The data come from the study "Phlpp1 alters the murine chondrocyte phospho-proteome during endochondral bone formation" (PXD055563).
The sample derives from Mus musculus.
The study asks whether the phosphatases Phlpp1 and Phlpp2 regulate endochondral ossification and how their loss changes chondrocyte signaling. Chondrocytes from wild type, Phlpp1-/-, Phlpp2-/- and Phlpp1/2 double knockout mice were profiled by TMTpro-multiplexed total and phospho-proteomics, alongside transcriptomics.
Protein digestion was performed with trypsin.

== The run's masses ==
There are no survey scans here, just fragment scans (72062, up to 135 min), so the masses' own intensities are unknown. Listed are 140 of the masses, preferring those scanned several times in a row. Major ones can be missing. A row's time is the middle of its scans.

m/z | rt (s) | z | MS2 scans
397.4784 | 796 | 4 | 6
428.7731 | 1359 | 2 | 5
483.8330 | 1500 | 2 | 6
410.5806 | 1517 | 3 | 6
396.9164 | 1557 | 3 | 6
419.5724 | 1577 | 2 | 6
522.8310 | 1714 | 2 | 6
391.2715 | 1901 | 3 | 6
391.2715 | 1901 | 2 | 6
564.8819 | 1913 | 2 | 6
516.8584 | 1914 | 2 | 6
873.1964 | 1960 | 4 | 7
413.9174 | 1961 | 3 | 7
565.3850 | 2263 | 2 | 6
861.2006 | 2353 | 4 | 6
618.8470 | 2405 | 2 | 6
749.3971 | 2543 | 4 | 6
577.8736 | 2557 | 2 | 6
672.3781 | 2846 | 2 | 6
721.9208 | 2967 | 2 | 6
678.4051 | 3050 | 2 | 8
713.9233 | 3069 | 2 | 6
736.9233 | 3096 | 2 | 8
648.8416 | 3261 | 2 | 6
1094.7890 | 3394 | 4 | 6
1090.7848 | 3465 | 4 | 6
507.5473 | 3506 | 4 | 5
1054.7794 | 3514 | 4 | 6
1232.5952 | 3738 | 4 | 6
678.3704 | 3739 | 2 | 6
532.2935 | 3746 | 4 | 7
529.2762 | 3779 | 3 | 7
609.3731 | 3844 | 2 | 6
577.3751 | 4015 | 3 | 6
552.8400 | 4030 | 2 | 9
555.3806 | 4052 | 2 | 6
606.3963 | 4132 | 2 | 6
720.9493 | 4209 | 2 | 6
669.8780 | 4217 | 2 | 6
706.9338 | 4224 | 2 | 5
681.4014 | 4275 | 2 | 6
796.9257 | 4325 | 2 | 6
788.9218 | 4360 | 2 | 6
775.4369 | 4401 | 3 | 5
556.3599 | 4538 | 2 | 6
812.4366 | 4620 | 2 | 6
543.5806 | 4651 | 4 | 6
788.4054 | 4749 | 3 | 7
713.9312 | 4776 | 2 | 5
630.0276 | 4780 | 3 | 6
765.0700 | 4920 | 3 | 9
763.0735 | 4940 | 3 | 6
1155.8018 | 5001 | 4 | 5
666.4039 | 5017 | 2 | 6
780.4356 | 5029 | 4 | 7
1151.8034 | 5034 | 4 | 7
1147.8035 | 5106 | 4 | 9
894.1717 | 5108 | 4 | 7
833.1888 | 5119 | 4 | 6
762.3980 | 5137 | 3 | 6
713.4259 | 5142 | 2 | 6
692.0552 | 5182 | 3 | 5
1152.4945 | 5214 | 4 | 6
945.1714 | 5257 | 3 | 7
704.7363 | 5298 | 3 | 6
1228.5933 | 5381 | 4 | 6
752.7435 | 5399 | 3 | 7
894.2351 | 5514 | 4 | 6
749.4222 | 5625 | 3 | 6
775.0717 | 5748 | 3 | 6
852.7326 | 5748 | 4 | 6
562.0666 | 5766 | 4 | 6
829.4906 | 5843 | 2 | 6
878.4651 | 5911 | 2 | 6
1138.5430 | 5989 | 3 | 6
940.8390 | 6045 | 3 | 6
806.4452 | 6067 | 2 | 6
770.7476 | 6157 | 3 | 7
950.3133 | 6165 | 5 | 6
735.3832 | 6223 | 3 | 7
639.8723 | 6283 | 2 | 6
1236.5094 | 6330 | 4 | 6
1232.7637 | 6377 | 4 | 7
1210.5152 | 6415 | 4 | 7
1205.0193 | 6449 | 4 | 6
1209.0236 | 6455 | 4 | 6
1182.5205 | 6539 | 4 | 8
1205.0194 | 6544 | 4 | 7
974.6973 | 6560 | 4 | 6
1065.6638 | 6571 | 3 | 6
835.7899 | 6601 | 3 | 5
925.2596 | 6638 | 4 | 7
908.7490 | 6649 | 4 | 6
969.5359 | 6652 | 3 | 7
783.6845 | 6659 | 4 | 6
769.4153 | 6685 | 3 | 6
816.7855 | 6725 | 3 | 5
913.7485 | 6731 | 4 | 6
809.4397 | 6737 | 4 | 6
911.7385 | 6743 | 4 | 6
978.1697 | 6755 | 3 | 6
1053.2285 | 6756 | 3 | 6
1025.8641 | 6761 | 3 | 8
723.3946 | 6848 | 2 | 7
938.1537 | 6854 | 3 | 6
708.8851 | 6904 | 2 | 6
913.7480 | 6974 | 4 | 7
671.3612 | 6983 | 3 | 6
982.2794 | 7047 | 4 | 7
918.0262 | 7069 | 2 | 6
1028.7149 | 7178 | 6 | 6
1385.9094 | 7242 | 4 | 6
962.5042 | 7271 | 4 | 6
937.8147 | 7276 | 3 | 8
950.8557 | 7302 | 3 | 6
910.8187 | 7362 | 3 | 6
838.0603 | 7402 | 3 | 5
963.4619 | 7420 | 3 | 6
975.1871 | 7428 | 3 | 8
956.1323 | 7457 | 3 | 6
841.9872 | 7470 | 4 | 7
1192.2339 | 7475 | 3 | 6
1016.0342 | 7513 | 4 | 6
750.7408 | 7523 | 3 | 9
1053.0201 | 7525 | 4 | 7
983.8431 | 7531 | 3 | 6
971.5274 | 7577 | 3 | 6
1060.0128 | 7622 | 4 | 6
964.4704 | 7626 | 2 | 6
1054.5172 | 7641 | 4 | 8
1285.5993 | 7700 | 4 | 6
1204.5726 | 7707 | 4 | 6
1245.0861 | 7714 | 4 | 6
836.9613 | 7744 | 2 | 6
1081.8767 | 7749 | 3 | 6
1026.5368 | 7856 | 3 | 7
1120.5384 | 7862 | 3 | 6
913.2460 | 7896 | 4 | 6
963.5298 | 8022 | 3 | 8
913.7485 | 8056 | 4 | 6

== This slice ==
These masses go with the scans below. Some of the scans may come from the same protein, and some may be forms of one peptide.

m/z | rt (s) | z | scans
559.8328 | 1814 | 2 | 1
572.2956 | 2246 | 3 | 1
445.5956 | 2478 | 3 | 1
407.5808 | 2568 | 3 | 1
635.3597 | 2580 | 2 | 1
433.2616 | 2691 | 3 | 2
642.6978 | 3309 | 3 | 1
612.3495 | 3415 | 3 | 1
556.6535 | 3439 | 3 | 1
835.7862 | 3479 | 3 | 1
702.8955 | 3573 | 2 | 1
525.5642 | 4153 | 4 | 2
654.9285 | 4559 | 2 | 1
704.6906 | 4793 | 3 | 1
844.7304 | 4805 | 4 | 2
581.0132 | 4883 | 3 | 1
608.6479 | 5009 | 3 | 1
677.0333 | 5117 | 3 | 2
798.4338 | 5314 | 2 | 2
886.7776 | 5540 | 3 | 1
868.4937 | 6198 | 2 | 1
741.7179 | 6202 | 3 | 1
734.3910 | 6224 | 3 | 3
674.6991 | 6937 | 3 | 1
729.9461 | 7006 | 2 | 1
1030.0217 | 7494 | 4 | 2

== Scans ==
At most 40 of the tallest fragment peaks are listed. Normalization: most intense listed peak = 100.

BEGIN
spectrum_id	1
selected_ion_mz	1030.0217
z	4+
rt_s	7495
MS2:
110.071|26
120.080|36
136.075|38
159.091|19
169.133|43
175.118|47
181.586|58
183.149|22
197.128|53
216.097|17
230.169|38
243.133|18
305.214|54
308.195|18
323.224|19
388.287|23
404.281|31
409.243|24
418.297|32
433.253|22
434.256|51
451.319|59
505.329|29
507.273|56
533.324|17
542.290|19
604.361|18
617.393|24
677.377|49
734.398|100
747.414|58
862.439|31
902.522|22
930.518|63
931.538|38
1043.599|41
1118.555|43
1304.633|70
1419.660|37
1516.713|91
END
Proposed sequence: (+304.21)-SN(+0.98)GLGPVLSGNTAYPVISC(+57.02)PPITPDWGAQDVWSSLR 85%
Matched peaks: imm Y = 136.075 | imm W = 159.091 | internal PV-CO = 169.133 | y1 = 175.118 | internal PV = 197.128 | internal NT = 216.097 | cleaved tag = 305.214 | internal PPI = 308.195 | internal PPIT = 409.243 | b2 = 507.273 | b4 = 677.377 | b5 = 734.398 | y6 = 747.414 | y7 = 862.439 | a7 = 902.522 | b7 = 930.518 | b8 = 1043.599 | y10 = 1118.555 | y11 = 1304.633 | y12 = 1419.660 | y13 = 1516.713

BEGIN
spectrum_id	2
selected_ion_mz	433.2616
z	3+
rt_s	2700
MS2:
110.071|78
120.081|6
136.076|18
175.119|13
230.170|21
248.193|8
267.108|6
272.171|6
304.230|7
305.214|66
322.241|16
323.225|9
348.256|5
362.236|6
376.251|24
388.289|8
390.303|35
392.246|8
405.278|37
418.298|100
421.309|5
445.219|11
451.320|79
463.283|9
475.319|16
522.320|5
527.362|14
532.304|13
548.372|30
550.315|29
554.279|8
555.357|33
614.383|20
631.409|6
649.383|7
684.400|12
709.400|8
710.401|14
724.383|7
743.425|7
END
Proposed sequence: (+304.21)-AVVGLGNHAR 98%
Matched peaks: imm H = 110.071 | y1 = 175.119 | cleaved tag = 305.214 | a1 = 348.256 | b1 = 376.251 | b2 = 475.319 | y5 = 554.279 | b4 = 631.409 | precursor(2+) = 649.383 | y7 = 724.383

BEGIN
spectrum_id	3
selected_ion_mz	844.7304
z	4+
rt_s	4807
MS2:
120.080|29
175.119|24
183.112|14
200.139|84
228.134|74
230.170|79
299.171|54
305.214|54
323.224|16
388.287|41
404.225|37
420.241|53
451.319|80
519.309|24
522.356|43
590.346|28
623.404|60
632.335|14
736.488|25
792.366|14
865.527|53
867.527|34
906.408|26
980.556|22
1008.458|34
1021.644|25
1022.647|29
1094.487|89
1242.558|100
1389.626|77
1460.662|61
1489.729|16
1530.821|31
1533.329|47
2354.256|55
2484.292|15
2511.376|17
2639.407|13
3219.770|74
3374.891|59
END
Proposed sequence: (+304.21)-DVAK(+304.21)PSEEEQK(+304.21)ELDEITAK(+304.21) 99%
Matched peaks: cleaved tag = 305.214 | b1 = 420.241 | y1 = 451.319 | b2 = 519.309 | y2 = 522.356 | b3 = 590.346 | y3 = 623.404 | y4 = 736.488 | y5 = 865.527 | y6 = 980.556 | b4 = 1022.647 | y15 = 2354.256 | b14 = 2511.376

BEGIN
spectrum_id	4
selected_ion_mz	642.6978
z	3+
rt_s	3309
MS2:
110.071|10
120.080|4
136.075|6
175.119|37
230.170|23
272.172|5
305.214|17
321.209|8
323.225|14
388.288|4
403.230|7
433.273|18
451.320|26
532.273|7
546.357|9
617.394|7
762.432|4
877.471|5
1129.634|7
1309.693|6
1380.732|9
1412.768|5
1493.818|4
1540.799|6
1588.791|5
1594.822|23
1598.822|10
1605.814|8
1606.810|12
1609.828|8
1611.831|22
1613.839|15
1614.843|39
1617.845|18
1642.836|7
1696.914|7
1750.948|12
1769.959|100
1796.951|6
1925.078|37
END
Proposed sequence: (+304.21)-QIASEK(+304.21)EEIDR 99%
Matched peaks: y1 = 175.119 | cleaved tag = 305.214 | y3 = 403.230 | b1 = 433.273 | y4 = 532.273 | b2 = 546.357 | b3 = 617.394 | b8(2+) = 762.432 | y8 = 1309.693 | y9 = 1380.732 | y10 = 1493.818

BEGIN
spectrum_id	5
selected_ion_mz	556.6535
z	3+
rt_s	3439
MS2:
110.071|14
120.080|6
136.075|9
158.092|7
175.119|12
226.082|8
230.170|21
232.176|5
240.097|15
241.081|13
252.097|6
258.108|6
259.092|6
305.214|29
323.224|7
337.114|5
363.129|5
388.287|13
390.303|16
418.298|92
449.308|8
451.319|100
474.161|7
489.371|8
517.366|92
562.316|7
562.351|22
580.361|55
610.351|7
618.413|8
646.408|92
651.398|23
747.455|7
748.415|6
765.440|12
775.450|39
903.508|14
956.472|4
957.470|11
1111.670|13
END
Proposed sequence: (+304.21)-LVEEQNAEK(+304.21) 99%
Matched peaks: internal EQ-H2O = 240.097 | internal EE-H2O = 241.081 | internal EQ = 258.108 | internal EE = 259.092 | cleaved tag = 305.214 | a1 = 390.303 | b1 = 418.298 | y1 = 451.319 | a2 = 489.371 | b2 = 517.366 | y2-H2O = 562.351 | y2 = 580.361 | a3 = 618.413 | b3 = 646.408 | y3 = 651.398 | a4 = 747.455 | y4-NH3 = 748.415 | y4 = 765.440 | b4 = 775.450 | b5 = 903.508

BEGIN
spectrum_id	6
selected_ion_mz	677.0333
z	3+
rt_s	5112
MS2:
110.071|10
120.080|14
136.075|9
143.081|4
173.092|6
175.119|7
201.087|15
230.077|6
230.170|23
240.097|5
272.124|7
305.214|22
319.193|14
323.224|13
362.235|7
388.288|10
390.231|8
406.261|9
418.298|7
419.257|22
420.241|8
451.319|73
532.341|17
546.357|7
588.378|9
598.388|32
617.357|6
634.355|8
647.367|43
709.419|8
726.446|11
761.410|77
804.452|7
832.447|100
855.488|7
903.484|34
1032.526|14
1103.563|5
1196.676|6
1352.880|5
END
Proposed sequence: (+304.21)-NLDNAAEAAEQFK(+304.21) 99%
Matched peaks: imm F = 120.080 | internal AA = 143.081 | internal AE-CO = 173.092 | internal AE = 201.087 | internal DN = 230.077 | internal AAE = 272.124 | cleaved tag = 305.214 | b1 = 419.257 | y1 = 451.319 | b2 = 532.341 | y2 = 598.388 | b3 = 647.367 | y3-NH3 = 709.419 | y3 = 726.446 | b4 = 761.410 | a5 = 804.452 | b5 = 832.447 | y4 = 855.488 | b6 = 903.484 | b7 = 1032.526 | b8 = 1103.563

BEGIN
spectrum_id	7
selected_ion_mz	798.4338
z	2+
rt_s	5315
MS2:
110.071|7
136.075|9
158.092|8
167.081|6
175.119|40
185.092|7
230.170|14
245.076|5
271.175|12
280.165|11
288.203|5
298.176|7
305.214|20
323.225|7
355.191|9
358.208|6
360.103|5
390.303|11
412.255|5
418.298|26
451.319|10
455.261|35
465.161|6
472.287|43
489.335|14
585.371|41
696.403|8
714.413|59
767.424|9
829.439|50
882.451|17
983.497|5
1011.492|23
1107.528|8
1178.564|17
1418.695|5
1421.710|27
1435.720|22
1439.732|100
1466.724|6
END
Proposed sequence: (+304.21)-LAYDDEIPSLR 99%
Matched peaks: imm Y = 136.075 | y1-NH3 = 158.092 | internal PS-H2O = 167.081 | y1 = 175.119 | internal PS = 185.092 | internal DE = 245.076 | y2-NH3 = 271.175 | internal IPS-H2O = 280.165 | y2 = 288.203 | internal IPS = 298.176 | cleaved tag = 305.214 | y3-NH3 = 358.208 | internal DDE = 360.103 | a1 = 390.303 | b1 = 418.298 | y4-NH3 = 455.261 | internal AYDD = 465.161 | y4 = 472.287 | b2 = 489.335 | y5 = 585.371 | y6-H2O = 696.403 | y6 = 714.413 | b4 = 767.424 | y7 = 829.439 | b5 = 882.451 | a6 = 983.497 | b6 = 1011.492 | y9 = 1107.528 | y10 = 1178.564

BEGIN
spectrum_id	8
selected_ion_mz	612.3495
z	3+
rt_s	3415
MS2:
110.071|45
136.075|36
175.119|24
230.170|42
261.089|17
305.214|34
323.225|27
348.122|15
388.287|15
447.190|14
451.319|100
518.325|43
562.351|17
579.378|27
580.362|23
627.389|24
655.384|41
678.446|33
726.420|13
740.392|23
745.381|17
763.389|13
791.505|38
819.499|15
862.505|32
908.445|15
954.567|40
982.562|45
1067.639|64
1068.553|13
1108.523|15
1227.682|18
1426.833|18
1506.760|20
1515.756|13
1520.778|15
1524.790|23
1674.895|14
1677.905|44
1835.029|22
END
Proposed sequence: (+304.21)-RGTTVYLC(+57.02)EK(+304.21) 99%
Matched peaks: imm Y = 136.075 | cleaved tag = 305.214 | y1 = 451.319 | y2-H2O = 562.351 | y2 = 580.362 | y3 = 740.392 | a5 = 791.505 | b5 = 819.499 | a6 = 954.567 | b6 = 982.562 | precursor = 1835.029

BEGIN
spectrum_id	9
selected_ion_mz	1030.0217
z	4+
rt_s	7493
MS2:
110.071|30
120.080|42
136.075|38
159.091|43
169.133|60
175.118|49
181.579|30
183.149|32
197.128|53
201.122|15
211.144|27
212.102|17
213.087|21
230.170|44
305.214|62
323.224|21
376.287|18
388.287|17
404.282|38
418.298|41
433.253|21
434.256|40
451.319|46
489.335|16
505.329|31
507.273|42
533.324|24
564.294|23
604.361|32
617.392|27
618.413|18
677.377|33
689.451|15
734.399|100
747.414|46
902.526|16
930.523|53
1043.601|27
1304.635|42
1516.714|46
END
The same precursor as scan 1 and at about the same time. Shared peaks include that scan's b4, b5, b7, b8, y1, y6, y11 and y13.
Proposed sequence: (+304.21)-SN(+0.98)GLGPVLSGNTAYPVISC(+57.02)PPITPDWGAQDVWSSLR 90%
Matched peaks: imm Y = 136.075 | imm W = 159.091 | y1 = 175.118 | cleaved tag = 305.214 | b2 = 507.273 | b3 = 564.294 | b4 = 677.377 | b5 = 734.399 | y6 = 747.414 | a7 = 902.526 | b7 = 930.523 | b8 = 1043.601 | y11 = 1304.635 | y13 = 1516.714

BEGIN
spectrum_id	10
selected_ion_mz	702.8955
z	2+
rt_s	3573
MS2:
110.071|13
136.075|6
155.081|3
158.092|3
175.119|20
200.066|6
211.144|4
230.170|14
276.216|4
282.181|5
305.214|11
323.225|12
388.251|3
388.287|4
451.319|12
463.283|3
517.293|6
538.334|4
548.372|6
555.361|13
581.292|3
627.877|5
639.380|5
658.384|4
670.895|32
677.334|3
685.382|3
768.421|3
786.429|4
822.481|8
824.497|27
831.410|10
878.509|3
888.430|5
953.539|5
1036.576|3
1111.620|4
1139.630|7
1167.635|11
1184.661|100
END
Proposed sequence: (+304.21)-M(+15.99)EPATPLAVR 90%
Matched peaks: y1-NH3 = 158.092 | y1 = 175.119 | internal PLA = 282.181 | cleaved tag = 305.214 | b2-CH4SO = 517.293 | y5-NH3 = 538.334 | y5 = 555.361 | b2 = 581.292 | y6-NH3 = 639.380 | precursor-CH4SO(2+) = 670.895 | b4-CH4SO = 685.382 | b5-CH4SO = 786.429 | y8 = 824.497 | y9 = 953.539

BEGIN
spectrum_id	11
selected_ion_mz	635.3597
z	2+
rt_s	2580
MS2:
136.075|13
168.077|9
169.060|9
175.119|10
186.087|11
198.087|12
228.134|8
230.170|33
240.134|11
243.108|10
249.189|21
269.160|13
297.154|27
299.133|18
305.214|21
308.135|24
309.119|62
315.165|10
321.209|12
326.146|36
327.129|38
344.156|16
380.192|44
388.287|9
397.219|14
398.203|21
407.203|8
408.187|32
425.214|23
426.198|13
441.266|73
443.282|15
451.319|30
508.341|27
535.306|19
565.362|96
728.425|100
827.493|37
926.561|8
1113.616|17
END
Proposed sequence: QGGTVVYGGK(+304.21) 99%
Matched peaks: imm Y = 136.075 | b2-H2O = 168.077 | b2-NH3 = 169.060 | b2 = 186.087 | b3 = 243.108 | cleaved tag = 305.214 | internal GGTV = 315.165 | b4-H2O = 326.146 | b4-NH3 = 327.129 | b4 = 344.156 | b5-H2O = 425.214 | b5-NH3 = 426.198 | y1 = 451.319 | y2 = 508.341 | y3 = 565.362 | y4 = 728.425 | y5 = 827.493 | y6 = 926.561

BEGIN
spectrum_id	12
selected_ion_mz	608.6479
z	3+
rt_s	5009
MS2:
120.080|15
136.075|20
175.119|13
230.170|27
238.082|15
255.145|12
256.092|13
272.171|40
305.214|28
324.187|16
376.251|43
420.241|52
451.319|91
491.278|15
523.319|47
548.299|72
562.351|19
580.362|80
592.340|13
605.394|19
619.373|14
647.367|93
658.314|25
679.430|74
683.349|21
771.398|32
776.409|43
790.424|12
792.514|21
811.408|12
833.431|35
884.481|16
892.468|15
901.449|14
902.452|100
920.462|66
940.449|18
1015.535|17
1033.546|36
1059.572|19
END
Proposed sequence: (+304.21)-AFC(+57.02)QELLQEEPR 99%
Matched peaks: imm F = 120.080 | y1 = 175.119 | y2-NH3 = 255.145 | y2 = 272.171 | cleaved tag = 305.214 | b1 = 376.251 | b2 = 523.319 | y5 = 658.314 | b3 = 683.349 | y6 = 771.398 | b4 = 811.408 | y7 = 884.481 | b5 = 940.449

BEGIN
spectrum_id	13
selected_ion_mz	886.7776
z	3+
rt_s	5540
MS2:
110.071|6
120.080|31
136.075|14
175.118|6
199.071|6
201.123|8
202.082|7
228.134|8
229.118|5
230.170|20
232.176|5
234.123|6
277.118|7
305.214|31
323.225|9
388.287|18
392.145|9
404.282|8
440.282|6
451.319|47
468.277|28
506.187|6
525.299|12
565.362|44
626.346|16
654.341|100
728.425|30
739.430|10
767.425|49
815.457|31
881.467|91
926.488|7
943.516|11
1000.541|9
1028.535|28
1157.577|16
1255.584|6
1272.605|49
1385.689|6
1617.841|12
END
Proposed sequence: (+304.21)-YGEINFEDLNSEQSYNK(+304.21) 99%
Matched peaks: imm F = 120.080 | imm Y = 136.075 | internal DL-CO = 201.123 | internal NS = 202.082 | internal IN = 228.134 | internal DL = 229.118 | internal FE = 277.118 | cleaved tag = 305.214 | internal FED = 392.145 | a1 = 440.282 | y1 = 451.319 | b1 = 468.277 | internal NFED = 506.187 | b2 = 525.299 | y2 = 565.362 | a3 = 626.346 | b3 = 654.341 | y3 = 728.425 | a4 = 739.430 | b4 = 767.425 | y4 = 815.457 | b5 = 881.467 | y5-NH3 = 926.488 | y5 = 943.516 | a6 = 1000.541 | b6 = 1028.535 | b7 = 1157.577 | b8-NH3 = 1255.584 | b8 = 1272.605 | b9 = 1385.689

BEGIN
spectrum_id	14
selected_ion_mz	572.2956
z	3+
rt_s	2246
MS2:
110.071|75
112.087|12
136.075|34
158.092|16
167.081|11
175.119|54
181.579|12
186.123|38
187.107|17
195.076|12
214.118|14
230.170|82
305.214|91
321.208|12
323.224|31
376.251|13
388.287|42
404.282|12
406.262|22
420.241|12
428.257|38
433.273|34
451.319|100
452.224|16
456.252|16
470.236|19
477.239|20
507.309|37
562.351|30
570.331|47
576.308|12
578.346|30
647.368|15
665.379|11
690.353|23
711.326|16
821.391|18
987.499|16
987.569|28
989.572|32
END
Proposed sequence: (+304.21)-TTASTQMNVQSSR 99%
Matched peaks: imm R-NH3 = 112.087 | y1-NH3 = 158.092 | y1 = 175.119 | cleaved tag = 305.214 | b1 = 406.262 | y4 = 477.239 | b2 = 507.309 | y5 = 576.308 | b3 = 578.346 | b4-H2O = 647.368 | b4 = 665.379 | y6 = 690.353 | y7 = 821.391

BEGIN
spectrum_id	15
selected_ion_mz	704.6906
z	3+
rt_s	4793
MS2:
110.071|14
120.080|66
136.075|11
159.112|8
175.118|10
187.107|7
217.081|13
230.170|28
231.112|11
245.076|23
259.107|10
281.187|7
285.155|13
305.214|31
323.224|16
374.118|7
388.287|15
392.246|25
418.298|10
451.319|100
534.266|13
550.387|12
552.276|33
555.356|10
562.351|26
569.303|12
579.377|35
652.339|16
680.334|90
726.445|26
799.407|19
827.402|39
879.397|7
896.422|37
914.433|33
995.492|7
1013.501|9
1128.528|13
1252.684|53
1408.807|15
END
Proposed sequence: (+304.21)-SC(+57.02)QFSVDEEFQK(+304.21) 99%
Matched peaks: imm F = 120.080 | internal SV-CO = 159.112 | internal SV = 187.107 | internal DE-CO = 217.081 | internal DE = 245.076 | cleaved tag = 305.214 | internal DEE = 374.118 | b1 = 392.246 | y1 = 451.319 | b2-H2O = 534.266 | b2 = 552.276 | y2-NH3 = 562.351 | y2 = 579.377 | a3 = 652.339 | b3 = 680.334 | y3 = 726.445 | a4 = 799.407 | b4 = 827.402 | b5-H2O = 896.422 | b5 = 914.433 | b6-H2O = 995.492 | b6 = 1013.501 | b7 = 1128.528

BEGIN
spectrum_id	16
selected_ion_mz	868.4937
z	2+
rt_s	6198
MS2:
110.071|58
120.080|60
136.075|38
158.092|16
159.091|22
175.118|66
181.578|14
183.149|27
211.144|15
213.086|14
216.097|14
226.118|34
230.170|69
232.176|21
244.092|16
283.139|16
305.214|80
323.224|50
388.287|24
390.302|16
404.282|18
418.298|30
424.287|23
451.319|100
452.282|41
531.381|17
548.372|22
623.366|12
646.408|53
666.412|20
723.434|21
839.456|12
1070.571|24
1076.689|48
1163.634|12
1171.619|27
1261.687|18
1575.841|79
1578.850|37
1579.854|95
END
Proposed sequence: (+304.21)-FLTGPQSQWVLR 99%
Matched peaks: imm F = 120.080 | y1-NH3 = 158.092 | imm W = 159.091 | y1 = 175.118 | internal GPQ = 283.139 | cleaved tag = 305.214 | a1 = 424.287 | b1 = 452.282 | b3 = 666.412 | b4 = 723.434 | y9 = 1070.571 | b8 = 1163.634 | y10 = 1171.619

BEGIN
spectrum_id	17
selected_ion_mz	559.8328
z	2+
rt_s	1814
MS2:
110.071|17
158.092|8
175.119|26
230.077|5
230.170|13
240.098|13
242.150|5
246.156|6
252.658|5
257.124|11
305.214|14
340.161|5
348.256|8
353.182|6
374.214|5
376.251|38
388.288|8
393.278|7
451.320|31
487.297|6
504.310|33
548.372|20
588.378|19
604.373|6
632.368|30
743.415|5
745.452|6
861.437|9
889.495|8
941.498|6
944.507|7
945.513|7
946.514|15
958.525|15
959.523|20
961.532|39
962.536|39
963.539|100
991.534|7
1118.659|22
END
Proposed sequence: (+304.21)-AQQIQAR 99%
Matched peaks: y1-NH3 = 158.092 | y1 = 175.119 | y2 = 246.156 | cleaved tag = 305.214 | a1 = 348.256 | y3 = 374.214 | b1 = 376.251 | y4 = 487.297 | b2 = 504.310 | a3 = 604.373 | b3 = 632.368 | y6 = 743.415 | b4 = 745.452 | precursor = 1118.659

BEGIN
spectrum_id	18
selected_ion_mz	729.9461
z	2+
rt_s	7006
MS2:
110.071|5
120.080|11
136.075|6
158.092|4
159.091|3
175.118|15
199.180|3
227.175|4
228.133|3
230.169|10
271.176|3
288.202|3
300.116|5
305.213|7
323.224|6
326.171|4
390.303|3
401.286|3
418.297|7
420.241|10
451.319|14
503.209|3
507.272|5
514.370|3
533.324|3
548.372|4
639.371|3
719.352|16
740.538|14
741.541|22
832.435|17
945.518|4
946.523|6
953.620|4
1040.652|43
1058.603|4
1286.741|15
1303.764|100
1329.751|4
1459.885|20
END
Proposed sequence: (+304.21)-DSPDLLLLLR 99%
Matched peaks: y1-NH3 = 158.092 | y1 = 175.118 | y2-NH3 = 271.176 | y2 = 288.202 | internal SPD = 300.116 | cleaved tag = 305.213 | internal PDL = 326.171 | y3 = 401.286 | b1 = 420.241 | b2 = 507.272 | y4 = 514.370 | b4 = 719.352 | y6 = 740.538 | b5 = 832.435 | b6 = 945.518 | b7 = 1058.603

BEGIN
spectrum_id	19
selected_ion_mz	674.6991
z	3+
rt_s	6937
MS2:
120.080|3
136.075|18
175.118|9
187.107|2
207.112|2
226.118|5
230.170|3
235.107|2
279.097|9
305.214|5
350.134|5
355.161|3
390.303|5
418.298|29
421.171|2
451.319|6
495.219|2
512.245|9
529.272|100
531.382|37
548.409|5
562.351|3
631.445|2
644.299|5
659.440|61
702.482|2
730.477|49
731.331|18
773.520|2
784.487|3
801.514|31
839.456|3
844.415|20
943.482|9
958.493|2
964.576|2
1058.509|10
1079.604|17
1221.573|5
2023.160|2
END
Proposed sequence: (+304.21)-LIQAAYDVLSDPQER 99%
Matched peaks: imm Y = 136.075 | y1 = 175.118 | internal AY-CO = 207.112 | internal PQ = 226.118 | internal AY = 235.107 | internal YD = 279.097 | cleaved tag = 305.214 | internal AYD = 350.134 | internal PQE = 355.161 | a1 = 390.303 | b1 = 418.298 | internal AAYD = 421.171 | y4-NH3 = 512.245 | y4 = 529.272 | b2 = 531.382 | a3 = 631.445 | y5 = 644.299 | b3 = 659.440 | a4 = 702.482 | b4 = 730.477 | y6 = 731.331 | a5 = 773.520 | b5-NH3 = 784.487 | b5 = 801.514 | y7 = 844.415 | y8 = 943.482 | b6 = 964.576 | y9 = 1058.509 | b7 = 1079.604 | y10 = 1221.573

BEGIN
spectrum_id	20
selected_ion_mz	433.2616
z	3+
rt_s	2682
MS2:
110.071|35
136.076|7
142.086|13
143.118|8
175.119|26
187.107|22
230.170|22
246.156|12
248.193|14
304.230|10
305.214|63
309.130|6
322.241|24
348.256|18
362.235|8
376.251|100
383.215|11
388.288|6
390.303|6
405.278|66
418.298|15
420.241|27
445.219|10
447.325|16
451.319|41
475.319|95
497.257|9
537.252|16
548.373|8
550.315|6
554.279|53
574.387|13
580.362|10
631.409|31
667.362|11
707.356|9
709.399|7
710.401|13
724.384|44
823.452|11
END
The same precursor as scan 2 and at about the same time. Shared peaks include that scan's b1, b2, b4, y1, y5 and y7.
Proposed sequence: (+304.21)-AVVGLGNHAR 99%
Matched peaks: imm H = 110.071 | y1 = 175.119 | y2 = 246.156 | cleaved tag = 305.214 | internal GNH = 309.130 | a1 = 348.256 | b1 = 376.251 | y3 = 383.215 | a2 = 447.325 | b2 = 475.319 | y4 = 497.257 | y5-NH3 = 537.252 | y5 = 554.279 | b3 = 574.387 | b4 = 631.409 | y6 = 667.362 | y7-NH3 = 707.356 | y7 = 724.384 | y8 = 823.452

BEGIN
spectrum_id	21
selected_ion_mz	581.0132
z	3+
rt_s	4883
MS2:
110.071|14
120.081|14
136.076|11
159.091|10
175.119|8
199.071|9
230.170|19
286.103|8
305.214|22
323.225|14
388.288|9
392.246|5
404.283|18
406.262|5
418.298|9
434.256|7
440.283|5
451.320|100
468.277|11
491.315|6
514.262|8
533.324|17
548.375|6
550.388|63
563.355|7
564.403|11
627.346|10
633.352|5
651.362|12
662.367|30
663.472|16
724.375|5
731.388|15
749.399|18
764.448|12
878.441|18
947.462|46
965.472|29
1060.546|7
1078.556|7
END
Proposed sequence: (+304.21)-VEESESLIVK(+304.21) 99%
Matched peaks: cleaved tag = 305.214 | b1 = 404.283 | y1 = 451.320 | b2 = 533.324 | y2 = 550.388 | b3 = 662.367 | y3 = 663.472 | b4-H2O = 731.388 | b4 = 749.399 | b5 = 878.441 | b6-H2O = 947.462 | b6 = 965.472 | b7-H2O = 1060.546 | b7 = 1078.556

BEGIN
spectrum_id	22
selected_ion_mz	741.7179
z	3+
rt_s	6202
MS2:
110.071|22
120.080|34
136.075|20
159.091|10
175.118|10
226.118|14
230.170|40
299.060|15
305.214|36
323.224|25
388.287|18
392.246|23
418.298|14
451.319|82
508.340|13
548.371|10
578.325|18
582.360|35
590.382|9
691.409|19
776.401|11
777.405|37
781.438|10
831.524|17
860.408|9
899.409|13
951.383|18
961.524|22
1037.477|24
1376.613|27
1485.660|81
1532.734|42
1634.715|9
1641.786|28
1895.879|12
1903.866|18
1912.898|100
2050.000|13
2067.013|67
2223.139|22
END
Proposed sequence: (+304.21)-SWLPQDC(+57.02)TLVDMK(+304.21) and a sodium ion in place of a proton (+21.982 Da), position not fixed by the fragments 40%
Matched peaks: imm W = 159.091 | cleaved tag = 305.214 | b1 = 392.246 | y1 = 451.319 | b2 = 578.325 | y2 = 582.360 | b3 = 691.409 | y10 = 1532.734 | b11 = 1641.786 | precursor = 2223.139

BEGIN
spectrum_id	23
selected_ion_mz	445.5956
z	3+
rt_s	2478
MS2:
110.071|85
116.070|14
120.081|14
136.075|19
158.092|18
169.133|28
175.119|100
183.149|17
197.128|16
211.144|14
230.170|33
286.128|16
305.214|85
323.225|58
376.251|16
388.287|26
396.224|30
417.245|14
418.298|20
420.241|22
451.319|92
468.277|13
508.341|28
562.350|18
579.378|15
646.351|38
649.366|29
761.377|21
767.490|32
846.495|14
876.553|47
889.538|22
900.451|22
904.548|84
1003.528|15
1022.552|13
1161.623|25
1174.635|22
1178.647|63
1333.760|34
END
Proposed sequence: (+304.21)-IRDTQLER 99%
Matched peaks: y1-NH3 = 158.092 | y1 = 175.119 | cleaved tag = 305.214 | y3 = 417.245 | b1 = 418.298 | y5 = 646.351 | y6 = 761.377 | y7-NH3 = 900.451

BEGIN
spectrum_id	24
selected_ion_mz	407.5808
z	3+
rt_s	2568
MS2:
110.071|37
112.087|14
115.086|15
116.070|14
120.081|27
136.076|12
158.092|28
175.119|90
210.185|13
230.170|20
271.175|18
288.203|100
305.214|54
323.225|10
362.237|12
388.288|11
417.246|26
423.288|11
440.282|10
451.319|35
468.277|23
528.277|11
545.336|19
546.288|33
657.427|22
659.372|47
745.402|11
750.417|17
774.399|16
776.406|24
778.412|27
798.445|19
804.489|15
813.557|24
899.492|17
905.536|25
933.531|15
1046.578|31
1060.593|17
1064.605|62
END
Proposed sequence: (+304.21)-TRLEEIR 95%
Matched peaks: imm R-NH3 = 112.087 | y1-NH3 = 158.092 | y1 = 175.119 | y2-NH3 = 271.175 | y2 = 288.203 | cleaved tag = 305.214 | y3 = 417.246 | y4-H2O = 528.277 | b2-NH3 = 545.336 | y4 = 546.288 | y5 = 659.372 | y6-NH3 = 798.445 | b4 = 804.489 | a5 = 905.536 | b5 = 933.531

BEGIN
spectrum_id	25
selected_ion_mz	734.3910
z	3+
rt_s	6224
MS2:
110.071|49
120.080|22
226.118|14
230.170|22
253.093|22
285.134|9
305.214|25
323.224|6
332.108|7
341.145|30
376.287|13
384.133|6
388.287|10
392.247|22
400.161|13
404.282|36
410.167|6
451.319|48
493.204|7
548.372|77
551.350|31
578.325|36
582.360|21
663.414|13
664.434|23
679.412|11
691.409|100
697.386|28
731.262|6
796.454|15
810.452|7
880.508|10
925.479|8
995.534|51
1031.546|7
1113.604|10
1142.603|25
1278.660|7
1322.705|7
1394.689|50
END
Proposed sequence: (+304.21)-SWLPQDC(+57.02)TLVDMK(+304.21) 99%
Matched peaks: cleaved tag = 305.214 | internal PQD = 341.145 | b1 = 392.247 | y1 = 451.319 | b2 = 578.325 | y2 = 582.360 | a3 = 663.414 | b3 = 691.409 | y3 = 697.386 | y4 = 796.454 | b6 = 1031.546
Likely interfering peptide: (+304.21)-VFITDDFHDMMPK(+304.21), 3+, precursor 735.38. Ions: y2 = 548.372 | b2 = 551.350 | b3 = 664.434 | y3 = 679.412 | y4 = 810.452 | b5 = 880.508 | y5 = 925.479 | b6 = 995.534 | b7 = 1142.603 | b9 = 1394.689

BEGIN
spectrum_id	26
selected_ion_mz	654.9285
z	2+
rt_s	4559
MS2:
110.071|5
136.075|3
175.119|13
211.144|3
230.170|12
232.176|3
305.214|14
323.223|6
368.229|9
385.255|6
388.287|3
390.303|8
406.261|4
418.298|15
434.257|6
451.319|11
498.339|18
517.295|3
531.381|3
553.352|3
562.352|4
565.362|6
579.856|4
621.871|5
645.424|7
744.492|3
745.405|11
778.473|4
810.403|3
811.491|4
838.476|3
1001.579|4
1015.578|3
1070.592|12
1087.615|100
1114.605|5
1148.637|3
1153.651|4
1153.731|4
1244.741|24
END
Proposed sequence: (+304.21)-IINVGGK(+304.21) 95%
Matched peaks: cleaved tag = 305.214 | a1 = 390.303 | b1 = 418.298 | y1 = 451.319 | b2 = 531.381 | y3 = 565.362 | b3 = 645.424 | b4 = 744.492 | y5 = 778.473

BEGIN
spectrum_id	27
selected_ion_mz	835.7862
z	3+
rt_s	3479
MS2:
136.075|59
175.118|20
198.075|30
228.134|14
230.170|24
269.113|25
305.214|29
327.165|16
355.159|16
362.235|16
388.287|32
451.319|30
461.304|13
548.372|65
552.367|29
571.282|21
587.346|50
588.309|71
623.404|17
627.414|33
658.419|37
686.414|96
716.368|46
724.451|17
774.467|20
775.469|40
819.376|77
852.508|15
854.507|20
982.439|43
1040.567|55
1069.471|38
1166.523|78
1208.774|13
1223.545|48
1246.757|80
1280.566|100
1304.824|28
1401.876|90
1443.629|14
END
Proposed sequence: (+304.21)-GPQVPAGEPTQEASGATATK(+304.21) 99%
Matched peaks: cleaved tag = 305.214 | internal PTQ = 327.165 | internal PAGE = 355.159 | b1 = 362.235 | y1 = 451.319 | y2 = 552.367 | b3 = 587.346 | y3 = 623.404 | a4 = 658.419 | b4 = 686.414 | y4 = 724.451 | y6 = 852.508 | b6 = 854.507 | b8 = 1040.567

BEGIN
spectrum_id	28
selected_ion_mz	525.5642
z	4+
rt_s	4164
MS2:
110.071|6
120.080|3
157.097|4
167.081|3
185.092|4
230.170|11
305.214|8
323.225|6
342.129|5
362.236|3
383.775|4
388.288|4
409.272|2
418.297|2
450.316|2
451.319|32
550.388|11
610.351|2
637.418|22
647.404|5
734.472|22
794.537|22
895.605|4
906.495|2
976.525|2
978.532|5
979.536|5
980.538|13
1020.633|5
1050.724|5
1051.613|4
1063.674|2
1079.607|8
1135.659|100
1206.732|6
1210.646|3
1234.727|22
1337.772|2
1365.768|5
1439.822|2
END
Proposed sequence: (+304.21)-GK(+304.21)PEDVMPSVK(+304.21) 99%
Matched peaks: internal PS-CO = 157.097 | internal PS-H2O = 167.081 | internal PS = 185.092 | cleaved tag = 305.214 | internal PED = 342.129 | b1 = 362.236 | y1 = 451.319 | y2 = 550.388 | y3 = 637.418 | y4 = 734.472 | b2 = 794.537 | b4 = 1020.633 | y7 = 1079.607 | b5 = 1135.659 | a6 = 1206.732 | b6 = 1234.727 | a7 = 1337.772 | b7 = 1365.768

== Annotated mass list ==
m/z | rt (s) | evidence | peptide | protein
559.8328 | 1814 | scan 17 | (+304.21)-AQQIQAR | Dera
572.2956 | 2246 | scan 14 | (+304.21)-TTASTQMNVQSSR | Kif21a (or a close relative)
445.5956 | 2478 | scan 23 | (+304.21)-IRDTQLER | Kif21a (or a close relative)
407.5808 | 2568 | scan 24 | (+304.21)-TRLEEIR | Dera (or a close relative)
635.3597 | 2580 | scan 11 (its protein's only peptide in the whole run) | QGGTVVYGGK(+304.21) | Aldh7a1 (rests on one peptide)
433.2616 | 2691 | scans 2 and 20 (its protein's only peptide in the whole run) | (+304.21)-AVVGLGNHAR | Nufip1 (rests on one peptide)
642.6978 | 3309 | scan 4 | (+304.21)-QIASEK(+304.21)EEIDR | Ralbp1
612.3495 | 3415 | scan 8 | (+304.21)-RGTTVYLC(+57.02)EK(+304.21) | Dis3
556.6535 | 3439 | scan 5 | (+304.21)-LVEEQNAEK(+304.21) | Dnajc21
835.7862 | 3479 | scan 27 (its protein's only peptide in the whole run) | (+304.21)-GPQVPAGEPTQEASGATATK(+304.21) | Abcd1 (rests on one peptide)
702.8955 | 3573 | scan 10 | (+304.21)-M(+15.99)EPATPLAVR | Rab3gap2
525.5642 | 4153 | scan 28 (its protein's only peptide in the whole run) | (+304.21)-GK(+304.21)PEDVMPSVK(+304.21) | Ubfd1 (rests on one peptide)
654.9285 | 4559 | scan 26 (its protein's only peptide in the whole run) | (+304.21)-IINVGGK(+304.21) | Rab4a (rests on one peptide)
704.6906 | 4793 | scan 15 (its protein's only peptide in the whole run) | (+304.21)-SC(+57.02)QFSVDEEFQK(+304.21) | Gtf2e2 (rests on one peptide)
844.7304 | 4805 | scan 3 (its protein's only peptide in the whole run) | (+304.21)-DVAK(+304.21)PSEEEQK(+304.21)ELDEITAK(+304.21) | Cdc40 (rests on one peptide)
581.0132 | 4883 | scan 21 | (+304.21)-VEESESLIVK(+304.21) | Obsl1
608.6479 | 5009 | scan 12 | (+304.21)-AFC(+57.02)QELLQEEPR | Rdh14
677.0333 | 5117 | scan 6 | (+304.21)-NLDNAAEAAEQFK(+304.21) | Dnajc21
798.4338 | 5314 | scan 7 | (+304.21)-LAYDDEIPSLR | Dis3
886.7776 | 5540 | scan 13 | (+304.21)-YGEINFEDLNSEQSYNK(+304.21) | Rdh14
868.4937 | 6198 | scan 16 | (+304.21)-FLTGPQSQWVLR | Obsl1
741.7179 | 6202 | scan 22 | (+304.21)-SWLPQDC(+57.02)TLVDMK(+304.21) with a sodium ion in place of a proton (+21.982 Da); the site is not settled (only a guess) | Paics, if the peptide is right
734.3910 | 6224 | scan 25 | (+304.21)-SWLPQDC(+57.02)TLVDMK(+304.21) | Paics
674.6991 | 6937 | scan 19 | (+304.21)-LIQAAYDVLSDPQER | Dnajc21
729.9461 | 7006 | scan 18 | (+304.21)-DSPDLLLLLR | Nelfb
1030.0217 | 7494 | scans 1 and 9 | (+304.21)-SN(+0.98)GLGPVLSGNTAYPVISC(+57.02)PPITPDWGAQDVWSSLR | Paics

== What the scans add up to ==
- Scans 1, 9 and 25: 2 peptides of Bifunctional phosphoribosylaminoimidazole carboxylase/phosphoribosylaminoimidazole succinocarboxamide synthetase (Paics, Q9DCL9). These scans cover residues 179-191 and 332-367 of its 425 residues. Scan 22 may belong here too.
- Scans 5, 6 and 19: 3 peptides of DnaJ homolog subfamily C member 21 (Dnajc21, E9Q8D0). These scans cover residues 35-62 and 223-231 of its 531 residues.
- Scans 7 and 8: 2 peptides of Exosome complex exonuclease RRP44 (Dis3, Q9CSH3). These scans cover residues 526-535 and 885-895 of its 958 residues.
- Scans 12 and 13: 2 peptides of Retinol dehydrogenase 14 (Rdh14, Q9ERI6). These scans cover residues 122-133 and 195-211 of its 334 residues.
- Scans 14 and 23: 2 peptides of Kinesin-like protein KIF21A (Kif21a, Q9QXL2). These scans cover residues 213-225 and 691-698 of its 1672 residues. Each could also come from a close relative.
- Scans 16 and 21: 2 peptides of Obscurin-like protein 1 (Obsl1, D3YYU8). These scans cover residues 130-141 and 756-765 of its 1804 residues.
- Scans 17 and 24: 2 peptides of Deoxyribose-phosphate aldolase (Dera, Q91YP3). These scans cover residues 29-35 and 138-144 of its 318 residues. 1 of the peptides could also come from a close relative.